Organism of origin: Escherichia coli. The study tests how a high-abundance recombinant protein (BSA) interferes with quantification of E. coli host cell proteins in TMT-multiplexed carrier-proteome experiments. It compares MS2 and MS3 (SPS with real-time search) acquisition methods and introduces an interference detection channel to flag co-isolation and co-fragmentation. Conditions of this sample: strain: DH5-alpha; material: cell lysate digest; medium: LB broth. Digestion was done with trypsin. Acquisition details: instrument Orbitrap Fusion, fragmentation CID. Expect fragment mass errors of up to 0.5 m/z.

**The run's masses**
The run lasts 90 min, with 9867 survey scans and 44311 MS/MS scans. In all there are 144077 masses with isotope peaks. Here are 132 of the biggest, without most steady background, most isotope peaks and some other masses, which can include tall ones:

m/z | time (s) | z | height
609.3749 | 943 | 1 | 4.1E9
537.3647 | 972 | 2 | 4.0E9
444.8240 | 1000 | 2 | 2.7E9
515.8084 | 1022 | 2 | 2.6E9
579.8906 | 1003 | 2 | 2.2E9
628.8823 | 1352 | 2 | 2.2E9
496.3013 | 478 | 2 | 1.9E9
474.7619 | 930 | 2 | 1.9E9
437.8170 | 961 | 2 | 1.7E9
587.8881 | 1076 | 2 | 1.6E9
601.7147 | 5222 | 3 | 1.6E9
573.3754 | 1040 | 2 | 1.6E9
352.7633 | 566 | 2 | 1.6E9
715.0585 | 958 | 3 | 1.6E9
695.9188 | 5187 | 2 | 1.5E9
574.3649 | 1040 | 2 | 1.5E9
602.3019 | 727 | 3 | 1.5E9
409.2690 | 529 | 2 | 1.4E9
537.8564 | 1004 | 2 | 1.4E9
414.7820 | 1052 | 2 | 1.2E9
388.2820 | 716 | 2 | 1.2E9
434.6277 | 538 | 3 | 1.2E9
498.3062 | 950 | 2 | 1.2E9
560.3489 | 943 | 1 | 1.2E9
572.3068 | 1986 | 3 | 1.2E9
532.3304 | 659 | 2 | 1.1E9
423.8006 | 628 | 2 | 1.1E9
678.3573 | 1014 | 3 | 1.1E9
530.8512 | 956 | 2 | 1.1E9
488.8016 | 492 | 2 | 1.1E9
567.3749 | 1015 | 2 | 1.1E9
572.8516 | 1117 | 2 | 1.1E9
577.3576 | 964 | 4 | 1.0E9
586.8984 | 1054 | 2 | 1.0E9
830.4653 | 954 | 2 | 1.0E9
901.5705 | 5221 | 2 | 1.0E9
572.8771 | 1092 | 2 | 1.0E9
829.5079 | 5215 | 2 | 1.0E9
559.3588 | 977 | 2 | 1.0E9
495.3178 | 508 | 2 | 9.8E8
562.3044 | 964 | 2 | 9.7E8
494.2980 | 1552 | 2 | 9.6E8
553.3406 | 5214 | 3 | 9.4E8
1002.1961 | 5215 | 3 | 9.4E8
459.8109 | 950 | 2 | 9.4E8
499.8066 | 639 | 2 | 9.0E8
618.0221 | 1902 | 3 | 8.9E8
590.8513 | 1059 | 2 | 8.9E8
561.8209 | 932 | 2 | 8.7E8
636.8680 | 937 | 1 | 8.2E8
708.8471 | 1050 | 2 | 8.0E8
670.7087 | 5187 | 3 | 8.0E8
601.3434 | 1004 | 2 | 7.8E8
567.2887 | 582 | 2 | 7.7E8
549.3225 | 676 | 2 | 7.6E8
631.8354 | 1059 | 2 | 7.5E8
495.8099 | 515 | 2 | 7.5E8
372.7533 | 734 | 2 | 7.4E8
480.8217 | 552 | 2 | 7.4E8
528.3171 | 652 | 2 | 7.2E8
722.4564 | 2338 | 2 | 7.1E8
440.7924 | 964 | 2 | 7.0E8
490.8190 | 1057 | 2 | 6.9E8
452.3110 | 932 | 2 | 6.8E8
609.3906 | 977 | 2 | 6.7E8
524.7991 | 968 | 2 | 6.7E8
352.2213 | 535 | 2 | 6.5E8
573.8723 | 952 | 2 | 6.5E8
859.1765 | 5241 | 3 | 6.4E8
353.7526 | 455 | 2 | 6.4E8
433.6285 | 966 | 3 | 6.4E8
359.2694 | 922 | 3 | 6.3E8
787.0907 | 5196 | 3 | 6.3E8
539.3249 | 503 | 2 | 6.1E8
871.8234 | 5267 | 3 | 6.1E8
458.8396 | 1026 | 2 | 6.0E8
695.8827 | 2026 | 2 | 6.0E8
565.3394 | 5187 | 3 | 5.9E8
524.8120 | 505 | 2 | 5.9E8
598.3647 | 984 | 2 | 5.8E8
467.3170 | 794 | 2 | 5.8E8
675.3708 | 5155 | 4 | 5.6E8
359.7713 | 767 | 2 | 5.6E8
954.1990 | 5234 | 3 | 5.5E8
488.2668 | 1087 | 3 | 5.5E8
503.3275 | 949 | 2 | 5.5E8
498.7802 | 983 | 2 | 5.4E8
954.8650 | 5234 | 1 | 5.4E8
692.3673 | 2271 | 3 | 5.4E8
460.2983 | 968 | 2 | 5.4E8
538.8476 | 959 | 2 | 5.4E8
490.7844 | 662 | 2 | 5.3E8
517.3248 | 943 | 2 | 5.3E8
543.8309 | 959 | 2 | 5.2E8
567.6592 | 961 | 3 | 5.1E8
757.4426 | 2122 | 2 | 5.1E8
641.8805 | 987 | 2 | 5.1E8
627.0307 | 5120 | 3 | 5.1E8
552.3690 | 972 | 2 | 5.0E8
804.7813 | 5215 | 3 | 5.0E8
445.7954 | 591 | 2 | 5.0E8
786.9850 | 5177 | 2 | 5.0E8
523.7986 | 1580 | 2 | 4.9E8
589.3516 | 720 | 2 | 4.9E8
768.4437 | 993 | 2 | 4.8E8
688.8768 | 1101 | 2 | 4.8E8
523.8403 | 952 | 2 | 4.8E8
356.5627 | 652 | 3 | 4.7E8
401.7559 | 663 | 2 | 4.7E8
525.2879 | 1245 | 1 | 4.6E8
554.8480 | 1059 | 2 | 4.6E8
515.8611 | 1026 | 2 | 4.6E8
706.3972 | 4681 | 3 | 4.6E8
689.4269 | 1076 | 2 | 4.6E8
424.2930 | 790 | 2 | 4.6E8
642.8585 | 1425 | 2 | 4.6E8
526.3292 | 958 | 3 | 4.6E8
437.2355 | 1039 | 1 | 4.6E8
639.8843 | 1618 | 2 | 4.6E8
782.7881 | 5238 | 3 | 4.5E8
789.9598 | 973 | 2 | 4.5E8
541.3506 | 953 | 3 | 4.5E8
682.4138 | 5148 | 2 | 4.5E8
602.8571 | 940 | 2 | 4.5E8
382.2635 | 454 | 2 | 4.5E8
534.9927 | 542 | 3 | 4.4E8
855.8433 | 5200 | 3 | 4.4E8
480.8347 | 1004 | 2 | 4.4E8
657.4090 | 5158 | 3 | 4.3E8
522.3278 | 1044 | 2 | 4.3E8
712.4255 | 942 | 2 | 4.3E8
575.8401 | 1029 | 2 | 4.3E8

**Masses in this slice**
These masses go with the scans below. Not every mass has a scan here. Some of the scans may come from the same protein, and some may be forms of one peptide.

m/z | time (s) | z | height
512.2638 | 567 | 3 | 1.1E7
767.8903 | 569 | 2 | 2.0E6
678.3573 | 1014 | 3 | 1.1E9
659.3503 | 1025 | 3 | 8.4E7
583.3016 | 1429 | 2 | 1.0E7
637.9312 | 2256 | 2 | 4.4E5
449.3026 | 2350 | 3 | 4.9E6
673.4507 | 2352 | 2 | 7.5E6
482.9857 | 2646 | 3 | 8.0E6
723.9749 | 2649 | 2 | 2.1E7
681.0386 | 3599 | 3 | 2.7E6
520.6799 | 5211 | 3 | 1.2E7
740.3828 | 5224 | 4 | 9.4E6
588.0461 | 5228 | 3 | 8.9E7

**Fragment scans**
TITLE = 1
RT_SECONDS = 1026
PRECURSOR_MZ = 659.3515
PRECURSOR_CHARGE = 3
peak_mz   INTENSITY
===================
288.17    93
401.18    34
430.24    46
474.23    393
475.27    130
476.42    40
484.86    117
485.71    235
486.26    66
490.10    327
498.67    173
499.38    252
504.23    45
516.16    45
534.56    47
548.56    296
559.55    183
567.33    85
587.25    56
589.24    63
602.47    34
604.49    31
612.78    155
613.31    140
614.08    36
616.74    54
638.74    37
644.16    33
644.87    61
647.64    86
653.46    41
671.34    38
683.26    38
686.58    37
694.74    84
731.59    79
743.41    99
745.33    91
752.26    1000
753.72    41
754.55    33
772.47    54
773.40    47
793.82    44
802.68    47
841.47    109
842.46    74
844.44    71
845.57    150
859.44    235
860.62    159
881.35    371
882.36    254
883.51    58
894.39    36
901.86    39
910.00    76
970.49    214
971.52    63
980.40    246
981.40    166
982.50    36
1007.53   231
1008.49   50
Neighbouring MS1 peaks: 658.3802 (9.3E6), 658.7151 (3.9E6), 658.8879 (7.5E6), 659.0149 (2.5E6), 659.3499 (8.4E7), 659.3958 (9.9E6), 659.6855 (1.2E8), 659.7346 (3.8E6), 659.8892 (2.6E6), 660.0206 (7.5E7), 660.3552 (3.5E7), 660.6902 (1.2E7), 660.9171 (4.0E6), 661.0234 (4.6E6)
Identified fragments: 474.23 is y4, 589.24 is y5, 752.26 is y6, 881.35 is y7, 980.40 is y8, 559.55 is y9^2, 671.34 is b4, 772.47 is b5, 859.44 is b6, 498.67 is b7^2, 548.56 is b8^2, 612.78 is b9^2, 694.74 is b10^2, 841.47 is b6-18, 475.27 is y4+i, 860.62 is b6+i, 882.36 is y7+i, 981.40 is y8+i
Sequence: (+229.16)-ITINTSHVEYDTPTR
Assignment confidence: very strong
From: Elongation factor Tu (tufA, P0A6N3)

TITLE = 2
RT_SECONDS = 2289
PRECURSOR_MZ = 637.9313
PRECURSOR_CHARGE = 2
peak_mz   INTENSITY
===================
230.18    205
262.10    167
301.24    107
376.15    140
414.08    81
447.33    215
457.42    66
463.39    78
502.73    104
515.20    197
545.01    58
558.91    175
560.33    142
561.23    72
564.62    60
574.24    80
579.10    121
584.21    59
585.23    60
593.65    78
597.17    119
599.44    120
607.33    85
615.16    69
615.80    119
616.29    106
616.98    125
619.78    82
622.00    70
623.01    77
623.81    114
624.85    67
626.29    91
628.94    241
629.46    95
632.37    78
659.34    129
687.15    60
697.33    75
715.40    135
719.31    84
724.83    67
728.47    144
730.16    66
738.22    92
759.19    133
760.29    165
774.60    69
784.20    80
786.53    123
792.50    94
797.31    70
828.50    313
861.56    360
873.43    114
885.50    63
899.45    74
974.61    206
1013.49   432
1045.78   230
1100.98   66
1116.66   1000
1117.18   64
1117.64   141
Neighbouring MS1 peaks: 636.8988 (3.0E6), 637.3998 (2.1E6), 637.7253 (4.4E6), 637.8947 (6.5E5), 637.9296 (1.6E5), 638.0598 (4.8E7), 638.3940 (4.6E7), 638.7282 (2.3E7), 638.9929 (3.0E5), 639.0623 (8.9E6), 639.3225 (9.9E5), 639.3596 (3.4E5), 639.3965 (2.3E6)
Identified fragments: 376.15 is y1, 447.33 is y2, 560.33 is y3, 659.34 is y4, 760.29 is y5, 861.56 is y6, 974.61 is y7, 301.24 is b1, 414.08 is b2, 515.20 is b3, 616.29 is b4, 715.40 is b5, 828.50 is b6, 899.45 is b7, 697.33 is b5-18, 628.94 is precursor-18^2
Sequence: (+229.16)-AITTVLAK(+229.16)
Assignment confidence: very strong
From: Elongation factor Tu (tufA, P0A6N3)

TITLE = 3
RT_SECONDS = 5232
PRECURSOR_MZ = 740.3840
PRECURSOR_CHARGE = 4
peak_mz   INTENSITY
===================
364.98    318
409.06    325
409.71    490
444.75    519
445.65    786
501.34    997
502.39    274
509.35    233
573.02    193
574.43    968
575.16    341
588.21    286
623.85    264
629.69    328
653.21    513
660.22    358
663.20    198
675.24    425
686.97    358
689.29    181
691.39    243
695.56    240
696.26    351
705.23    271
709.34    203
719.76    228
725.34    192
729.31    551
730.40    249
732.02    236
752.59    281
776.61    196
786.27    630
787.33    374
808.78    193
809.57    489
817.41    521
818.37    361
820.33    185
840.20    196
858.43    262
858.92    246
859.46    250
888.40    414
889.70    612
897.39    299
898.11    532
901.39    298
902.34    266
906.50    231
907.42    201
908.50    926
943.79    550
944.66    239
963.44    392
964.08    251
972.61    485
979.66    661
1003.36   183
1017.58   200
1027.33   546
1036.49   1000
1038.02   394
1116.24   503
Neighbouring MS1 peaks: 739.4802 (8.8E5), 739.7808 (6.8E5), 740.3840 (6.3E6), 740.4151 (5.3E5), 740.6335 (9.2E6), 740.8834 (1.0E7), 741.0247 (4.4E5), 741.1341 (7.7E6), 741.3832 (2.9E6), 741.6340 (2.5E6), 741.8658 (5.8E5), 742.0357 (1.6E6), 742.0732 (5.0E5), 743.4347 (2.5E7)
Identified fragments: 501.34 is y4, 729.31 is y6, 786.27 is y7, 901.39 is y8, 820.33 is y16^2, 906.50 is y18^2, 1036.49 is y20^2, 588.21 is b3, 689.29 is b4, 817.41 is b6, 888.40 is b7, 752.59 is b13^2, 808.78 is b14^2, 858.43 is b15^2, 943.79 is b17^2, 897.39 is y18-18^2, 502.39 is y4+i, 730.40 is y6+i, 787.33 is y7+i
Sequence: (+229.16)-NMITGAAQMDGAILVVAATDGPMPQTR
Assignment confidence: strong
From: Elongation factor Tu (tufA, P0A6N3)

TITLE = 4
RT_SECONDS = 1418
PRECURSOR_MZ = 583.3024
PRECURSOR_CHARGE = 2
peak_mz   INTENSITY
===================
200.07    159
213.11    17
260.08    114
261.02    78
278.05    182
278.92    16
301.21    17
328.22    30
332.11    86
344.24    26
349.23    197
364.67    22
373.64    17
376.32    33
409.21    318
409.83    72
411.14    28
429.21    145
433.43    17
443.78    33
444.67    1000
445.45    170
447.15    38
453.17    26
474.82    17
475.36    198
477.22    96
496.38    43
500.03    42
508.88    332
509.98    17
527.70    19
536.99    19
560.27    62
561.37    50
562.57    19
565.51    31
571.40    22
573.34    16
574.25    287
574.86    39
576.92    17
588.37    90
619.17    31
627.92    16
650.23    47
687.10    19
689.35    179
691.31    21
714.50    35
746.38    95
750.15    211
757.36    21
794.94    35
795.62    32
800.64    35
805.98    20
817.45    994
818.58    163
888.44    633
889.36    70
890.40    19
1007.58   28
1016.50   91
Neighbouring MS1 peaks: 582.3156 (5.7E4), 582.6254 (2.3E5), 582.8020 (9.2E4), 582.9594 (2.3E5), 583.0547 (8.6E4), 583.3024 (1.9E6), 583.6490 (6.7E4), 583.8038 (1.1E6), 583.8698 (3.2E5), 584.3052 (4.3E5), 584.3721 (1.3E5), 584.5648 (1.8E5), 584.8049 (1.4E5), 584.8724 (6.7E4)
Against scan 3, this peptide measures about 1792.92 Da lighter. The peaks in common include that scan's b3, b4, b6 and b7.
Identified fragments: 278.05 is y2, 349.23 is y3, 477.22 is y5, 691.31 is y7, 344.24 is b1, 475.36 is b2, 588.37 is b3, 689.35 is b4, 746.38 is b5, 817.45 is b6, 888.44 is b7, 1016.50 is b8, 260.08 is y2-18, 332.11 is y3-17, 571.40 is b3-17, 447.15 is a2, 574.25 is precursor-18^2, 818.58 is b6+i, 889.36 is b7+i
Sequence: (+229.16)-NMITGAAQM
Assignment confidence: very strong
From: Elongation factor Tu (tufA, P0A6N3)

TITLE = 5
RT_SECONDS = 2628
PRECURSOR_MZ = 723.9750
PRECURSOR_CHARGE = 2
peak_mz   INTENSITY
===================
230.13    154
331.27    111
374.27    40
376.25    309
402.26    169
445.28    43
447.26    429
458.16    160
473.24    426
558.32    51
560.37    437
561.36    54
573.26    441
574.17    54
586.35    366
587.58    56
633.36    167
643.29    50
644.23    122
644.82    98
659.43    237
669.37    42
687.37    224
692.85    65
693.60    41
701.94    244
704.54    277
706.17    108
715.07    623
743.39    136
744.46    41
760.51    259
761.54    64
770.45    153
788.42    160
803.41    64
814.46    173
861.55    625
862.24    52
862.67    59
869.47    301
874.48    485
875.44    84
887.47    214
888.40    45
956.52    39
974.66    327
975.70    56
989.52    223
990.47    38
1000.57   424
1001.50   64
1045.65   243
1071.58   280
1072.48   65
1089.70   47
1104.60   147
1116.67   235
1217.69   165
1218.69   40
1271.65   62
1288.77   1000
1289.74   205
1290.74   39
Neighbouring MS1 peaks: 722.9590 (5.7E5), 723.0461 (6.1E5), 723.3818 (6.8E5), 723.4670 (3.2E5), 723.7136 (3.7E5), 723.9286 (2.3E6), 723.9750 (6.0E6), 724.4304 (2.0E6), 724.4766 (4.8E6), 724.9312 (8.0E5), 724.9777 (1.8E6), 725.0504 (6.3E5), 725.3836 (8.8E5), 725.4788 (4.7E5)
Against scan 2, the neutral mass is about 172.09 Da heavier. The peaks in common include scan 2's y1, y2, y3, y4, y5, y6 and y7. Moved by the same mass: scan 2's b1 to 473.24 (b3 here), b2 to 586.35 (b4 here), b3 to 687.37 (b5 here), b4 to 788.42 (b6 here), b5 to 887.47 (b7 here).
Identified fragments: 376.25 is y1, 447.26 is y2, 560.37 is y3, 659.43 is y4, 760.51 is y5, 861.55 is y6, 974.66 is y7, 1045.65 is y8, 1116.67 is y9, 331.27 is b1, 402.26 is b2, 473.24 is b3, 586.35 is b4, 687.37 is b5, 788.42 is b6, 887.47 is b7, 1000.57 is b8, 1071.58 is b9, 743.39 is y5-17, 956.52 is y7-18, 669.37 is b5-18, 770.45 is b6-18, 869.47 is b7-18, 374.27 is a2, 445.28 is a3, 558.32 is a4, 715.07 is precursor-18^2, 561.36 is y3+i, 744.46 is y5-17+i, 761.54 is y5+i, 888.40 is b7+i, 975.70 is y7+i, 1001.50 is b8+i, 1072.48 is b9+i
Sequence: (+229.16)-TAAITTVLAK(+229.16)
Assignment confidence: very strong
From: Elongation factor Tu (tufA, P0A6N3)

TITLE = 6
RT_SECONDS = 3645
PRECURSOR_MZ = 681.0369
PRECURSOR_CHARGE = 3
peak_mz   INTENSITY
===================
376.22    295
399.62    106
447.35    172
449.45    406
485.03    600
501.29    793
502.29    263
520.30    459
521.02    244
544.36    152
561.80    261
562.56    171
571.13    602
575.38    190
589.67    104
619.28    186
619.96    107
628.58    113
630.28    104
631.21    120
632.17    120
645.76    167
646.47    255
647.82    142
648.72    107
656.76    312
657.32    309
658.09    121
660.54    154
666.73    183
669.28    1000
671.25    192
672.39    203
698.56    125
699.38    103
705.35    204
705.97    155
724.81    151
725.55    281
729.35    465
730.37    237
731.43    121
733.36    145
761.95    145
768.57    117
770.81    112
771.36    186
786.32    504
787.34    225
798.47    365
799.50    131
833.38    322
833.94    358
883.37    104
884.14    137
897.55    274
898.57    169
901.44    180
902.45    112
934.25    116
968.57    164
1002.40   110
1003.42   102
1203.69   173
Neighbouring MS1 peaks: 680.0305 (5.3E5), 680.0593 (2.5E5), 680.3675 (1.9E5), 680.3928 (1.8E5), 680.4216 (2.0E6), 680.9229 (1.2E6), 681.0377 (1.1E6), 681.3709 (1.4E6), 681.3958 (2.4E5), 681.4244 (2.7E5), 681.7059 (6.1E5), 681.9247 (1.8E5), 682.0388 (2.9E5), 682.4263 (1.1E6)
Relative to scan 3, the neutral mass is about 917.42 Da lighter. Recurring here: scan 3's y4, y6, y7 and y8. Moved by the same mass, divided by the ion's charge: that scan's b17^2 to 485.03 (b8^2 here).
Identified fragments: 501.29 is y4, 632.17 is y5, 729.35 is y6, 786.32 is y7, 901.44 is y8, 1002.40 is y9, 798.47 is b6, 897.55 is b7, 449.45 is b7^2, 968.57 is b8, 485.03 is b8^2, 520.30 is b9^2, 571.13 is b10^2, 628.58 is b11^2, 656.76 is b12^2, 705.35 is b13^2, 771.36 is b14^2, 934.25 is b17^2, 561.80 is b10-18^2, 647.82 is b12-18^2, 883.37 is y8-18 or b16^2, 502.29 is y4+i, 730.37 is y6+i, 787.34 is y7+i, 799.50 is b6+i, 898.57 is b7+i, 902.45 is y8+i
Sequence: (+229.16)-DGAILVVAATDGPMPQTR
Assignment confidence: very strong
From: Elongation factor Tu (tufA, P0A6N3)

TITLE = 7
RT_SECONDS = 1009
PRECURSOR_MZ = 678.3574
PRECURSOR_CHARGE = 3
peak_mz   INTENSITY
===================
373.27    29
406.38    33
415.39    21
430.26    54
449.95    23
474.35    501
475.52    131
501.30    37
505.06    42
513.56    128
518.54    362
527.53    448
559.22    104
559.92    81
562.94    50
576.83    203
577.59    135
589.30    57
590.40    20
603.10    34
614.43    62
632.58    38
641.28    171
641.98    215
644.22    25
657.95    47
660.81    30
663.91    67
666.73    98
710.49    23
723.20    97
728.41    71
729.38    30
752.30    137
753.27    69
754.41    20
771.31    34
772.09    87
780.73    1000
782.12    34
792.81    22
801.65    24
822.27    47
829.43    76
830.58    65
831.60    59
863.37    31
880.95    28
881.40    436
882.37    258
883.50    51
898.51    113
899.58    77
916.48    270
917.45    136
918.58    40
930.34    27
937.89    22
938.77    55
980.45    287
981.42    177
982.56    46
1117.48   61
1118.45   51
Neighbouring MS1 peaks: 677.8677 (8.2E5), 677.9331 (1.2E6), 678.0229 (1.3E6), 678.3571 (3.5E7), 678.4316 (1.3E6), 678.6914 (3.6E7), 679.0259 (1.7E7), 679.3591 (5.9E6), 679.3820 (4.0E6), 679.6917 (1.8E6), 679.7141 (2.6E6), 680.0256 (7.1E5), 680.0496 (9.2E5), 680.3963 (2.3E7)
Against scan 1, the neutral mass is about 57.02 Da heavier. Recurring here: that scan's y4, y5, y6, y7, y8 and y9^2. Shifted by that mass, divided by the ion's charge: scan 1's b4 to 728.41 (b5 here), b5 to 829.43 (b6 here), b6 to 916.48 (b7 here), b7^2 to 527.53 (b8^2 here), b8^2 to 576.83 (b9^2 here).
Identified fragments: 373.27 is y3, 474.35 is y4, 589.30 is y5, 752.30 is y6, 881.40 is y7, 980.45 is y8, 1117.48 is y9, 559.22 is y9^2, 501.30 is b3, 614.43 is b4, 728.41 is b5, 829.43 is b6, 916.48 is b7, 527.53 is b8^2, 576.83 is b9^2, 641.28 is b10^2, 723.20 is b11^2, 780.73 is b12^2, 863.37 is y7-18, 898.51 is b7-18, 518.54 is b8-18^2, 475.52 is y4+i, 590.40 is y5+i, 729.38 is b5+i, 753.27 is y6+i, 882.37 is y7+i, 899.58 is b7-18+i, 917.45 is b7+i, 981.42 is y8+i, 1118.45 is y9+i
Sequence: (+229.16)-GITINTSHVEYDTPTR
Assignment confidence: very strong
From: Elongation factor Tu (tufA, P0A6N3)

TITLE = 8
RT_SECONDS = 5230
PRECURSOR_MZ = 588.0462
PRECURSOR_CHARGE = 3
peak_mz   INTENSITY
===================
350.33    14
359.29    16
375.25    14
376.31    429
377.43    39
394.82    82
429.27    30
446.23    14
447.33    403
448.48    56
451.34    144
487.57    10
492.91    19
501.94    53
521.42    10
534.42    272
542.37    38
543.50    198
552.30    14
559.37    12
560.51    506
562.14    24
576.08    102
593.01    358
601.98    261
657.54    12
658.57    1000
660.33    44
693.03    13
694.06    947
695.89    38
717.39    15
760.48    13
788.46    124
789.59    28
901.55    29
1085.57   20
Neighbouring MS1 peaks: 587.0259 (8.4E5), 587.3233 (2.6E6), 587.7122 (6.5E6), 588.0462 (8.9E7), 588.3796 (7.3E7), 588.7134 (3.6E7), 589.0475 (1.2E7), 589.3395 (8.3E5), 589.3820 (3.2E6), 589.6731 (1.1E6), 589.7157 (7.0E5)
Against scan 5, the neutral mass is about 315.18 Da heavier. The peaks in common include scan 5's y1, y2, y3 and y5. Moved by the same mass: that scan's b3 to 788.46 (b6 here), b4 to 901.55 (b7 here).
Identified fragments: 376.31 is y1, 447.33 is y2, 560.51 is y3, 760.48 is y5, 788.46 is b6, 394.82 is b6^2, 901.55 is b7, 451.34 is b7^2, 501.94 is b8^2, 601.98 is b10^2, 658.57 is b11^2, 694.06 is b12^2, 429.27 is y2-18, 542.37 is y3-18, 1085.57 is b9-18, 543.50 is b9-18^2, 593.01 is b10-18^2, 377.43 is y1+i, 448.48 is y2+i, 789.59 is b6+i
Sequence: (+229.16)-TTLTAAITTVLAK(+229.16)
Assignment confidence: very strong
From: Elongation factor Tu (tufA, P0A6N3)

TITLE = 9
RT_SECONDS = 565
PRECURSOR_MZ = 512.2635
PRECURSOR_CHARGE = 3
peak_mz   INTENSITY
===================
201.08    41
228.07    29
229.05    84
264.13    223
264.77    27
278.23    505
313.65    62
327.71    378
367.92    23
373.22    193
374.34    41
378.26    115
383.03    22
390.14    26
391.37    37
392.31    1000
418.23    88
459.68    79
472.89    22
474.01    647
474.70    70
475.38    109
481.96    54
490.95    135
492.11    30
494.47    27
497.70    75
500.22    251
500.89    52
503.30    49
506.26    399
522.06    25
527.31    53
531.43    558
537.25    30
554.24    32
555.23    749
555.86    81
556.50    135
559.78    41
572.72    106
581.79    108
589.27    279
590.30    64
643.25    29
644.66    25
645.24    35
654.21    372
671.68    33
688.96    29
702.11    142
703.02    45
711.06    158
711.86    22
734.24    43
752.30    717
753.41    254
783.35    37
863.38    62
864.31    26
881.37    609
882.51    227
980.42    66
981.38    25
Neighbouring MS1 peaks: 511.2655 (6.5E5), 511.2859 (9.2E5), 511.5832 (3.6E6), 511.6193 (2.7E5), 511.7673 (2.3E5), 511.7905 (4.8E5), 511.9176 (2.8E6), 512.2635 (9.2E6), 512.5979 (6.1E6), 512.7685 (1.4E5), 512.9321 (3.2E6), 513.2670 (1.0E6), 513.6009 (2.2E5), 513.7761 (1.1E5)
Relative to scan 1, the neutral mass is about 441.26 Da lighter. The peaks in common include scan 1's y5, y6, y7 and y8. Moved by the same mass, divided by the ion's charge: that scan's b6 to 418.23 (b2 here), b7^2 to 278.23 (b3^2 here), b8^2 to 327.71 (b4^2 here), b9^2 to 392.31 (b5^2 here), b10^2 to 474.01 (b6^2 here).
Identified fragments: 373.22 is y3, 589.27 is y5, 752.30 is y6, 881.37 is y7, 980.42 is y8, 490.95 is y8^2, 418.23 is b2, 555.23 is b3, 278.23 is b3^2, 654.21 is b4, 327.71 is b4^2, 783.35 is b5, 392.31 is b5^2, 474.01 is b6^2, 531.43 is b7^2, 581.79 is b8^2, 863.38 is y7-18, 537.25 is b3-18, 572.72 is b8-18^2, 390.14 is a2, 527.31 is a3, 506.26 is precursor-18^3, 374.34 is y3+i, 590.30 is y5+i, 753.41 is y6+i, 882.51 is y7+i, 981.38 is y8+i
Sequence: (+229.16)-TSHVEYDTPTR
Assignment confidence: very strong
From: Elongation factor Tu (tufA, P0A6N3)

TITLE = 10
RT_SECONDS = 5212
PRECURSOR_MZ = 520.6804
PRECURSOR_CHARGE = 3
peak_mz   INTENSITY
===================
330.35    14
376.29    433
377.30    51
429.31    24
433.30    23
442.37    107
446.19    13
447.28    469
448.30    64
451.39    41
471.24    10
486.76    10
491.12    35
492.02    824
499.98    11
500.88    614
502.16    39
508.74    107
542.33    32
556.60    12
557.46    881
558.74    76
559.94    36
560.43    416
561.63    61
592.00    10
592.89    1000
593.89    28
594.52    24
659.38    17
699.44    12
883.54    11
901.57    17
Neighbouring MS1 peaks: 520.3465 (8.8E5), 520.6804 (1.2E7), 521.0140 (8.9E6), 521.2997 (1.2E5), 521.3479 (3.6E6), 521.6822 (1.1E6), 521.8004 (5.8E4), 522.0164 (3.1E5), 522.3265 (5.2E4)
Compared with scan 5, this peptide measures about 113.08 Da heavier. The peaks in common include that scan's y1, y2 and y3. Moved by the same mass: that scan's b4 to 699.44 (b5 here), b6 to 901.57 (b7 here).
Identified fragments: 376.29 is y1, 447.28 is y2, 560.43 is y3, 558.74 is y9^2, 699.44 is b5, 901.57 is b7, 451.39 is b7^2, 500.88 is b8^2, 557.46 is b9^2, 592.89 is b10^2, 429.31 is y2-18, 542.33 is y3-18, 442.37 is b7-18^2, 492.02 is b8-18^2, 377.30 is y1+i, 448.30 is y2+i
Sequence: (+229.16)-LTAAITTVLAK(+229.16)
Assignment confidence: very strong
From: Elongation factor Tu (tufA, P0A6N3)

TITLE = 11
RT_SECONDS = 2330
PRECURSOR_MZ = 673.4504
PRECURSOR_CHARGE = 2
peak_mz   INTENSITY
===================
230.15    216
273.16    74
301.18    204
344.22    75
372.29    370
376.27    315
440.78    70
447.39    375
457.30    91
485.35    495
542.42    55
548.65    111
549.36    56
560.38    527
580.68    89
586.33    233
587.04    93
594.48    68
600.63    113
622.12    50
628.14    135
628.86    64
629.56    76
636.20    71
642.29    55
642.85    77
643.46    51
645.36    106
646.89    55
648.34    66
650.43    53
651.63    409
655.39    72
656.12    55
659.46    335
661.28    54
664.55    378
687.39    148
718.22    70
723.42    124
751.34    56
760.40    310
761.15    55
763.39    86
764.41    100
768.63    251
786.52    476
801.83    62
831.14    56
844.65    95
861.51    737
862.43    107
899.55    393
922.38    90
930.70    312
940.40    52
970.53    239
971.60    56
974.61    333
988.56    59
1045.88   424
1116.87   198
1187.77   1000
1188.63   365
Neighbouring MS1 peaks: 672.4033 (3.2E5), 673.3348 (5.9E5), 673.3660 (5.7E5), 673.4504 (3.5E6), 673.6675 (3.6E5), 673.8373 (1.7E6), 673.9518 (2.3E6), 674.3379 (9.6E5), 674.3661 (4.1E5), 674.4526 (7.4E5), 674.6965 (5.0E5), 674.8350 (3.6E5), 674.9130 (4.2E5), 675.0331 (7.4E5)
Against scan 2, the neutral mass is about 71.04 Da heavier. Recurring here: that scan's b1, y1, y2, y3, y4, y5, y6 and y7. Shifted by that mass: that scan's b2 to 485.35 (b3 here), b3 to 586.33 (b4 here), b4 to 687.39 (b5 here), b5 to 786.52 (b6 here), b6 to 899.55 (b7 here).
Identified fragments: 376.27 is y1, 447.39 is y2, 560.38 is y3, 659.46 is y4, 760.40 is y5, 861.51 is y6, 974.61 is y7, 301.18 is b1, 372.29 is b2, 485.35 is b3, 586.33 is b4, 687.39 is b5, 786.52 is b6, 899.55 is b7, 970.53 is b8, 542.42 is y3-18, 273.16 is a1, 344.22 is a2, 457.30 is a3, 664.55 is precursor-18^2, 862.43 is y6+i, 971.60 is b8+i
Sequence: (+229.16)-AAITTVLAK(+229.16)
Assignment confidence: very strong
From: Elongation factor Tu (tufA, P0A6N3)

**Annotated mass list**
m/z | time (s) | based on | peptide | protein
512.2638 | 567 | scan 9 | (+229.16)-TSHVEYDTPTR | tufA
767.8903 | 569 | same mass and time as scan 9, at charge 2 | (+229.16)-TSHVEYDTPTR | tufA
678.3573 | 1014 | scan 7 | (+229.16)-GITINTSHVEYDTPTR | tufA
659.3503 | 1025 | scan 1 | (+229.16)-ITINTSHVEYDTPTR | tufA
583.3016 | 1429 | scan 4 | (+229.16)-NMITGAAQM | tufA
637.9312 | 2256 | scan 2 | (+229.16)-AITTVLAK(+229.16) | tufA
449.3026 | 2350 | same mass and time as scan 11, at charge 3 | (+229.16)-AAITTVLAK(+229.16) | tufA
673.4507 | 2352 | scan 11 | (+229.16)-AAITTVLAK(+229.16) | tufA
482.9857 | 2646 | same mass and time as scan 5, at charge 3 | (+229.16)-TAAITTVLAK(+229.16) | tufA
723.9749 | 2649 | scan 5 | (+229.16)-TAAITTVLAK(+229.16) | tufA
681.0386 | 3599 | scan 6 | (+229.16)-DGAILVVAATDGPMPQTR | tufA
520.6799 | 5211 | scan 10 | (+229.16)-LTAAITTVLAK(+229.16) | tufA
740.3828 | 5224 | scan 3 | (+229.16)-NMITGAAQMDGAILVVAATDGPMPQTR | tufA
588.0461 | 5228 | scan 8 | (+229.16)-TTLTAAITTVLAK(+229.16) | tufA

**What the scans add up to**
- Scans 1, 2, 3, 4, 5, 6, 7, 8, 9, 10 and 11: 11 peptides of Elongation factor Tu (tufA, P0A6N3). These scans cover residues 26-38, 60-75 and 91-117 of its 394 residues.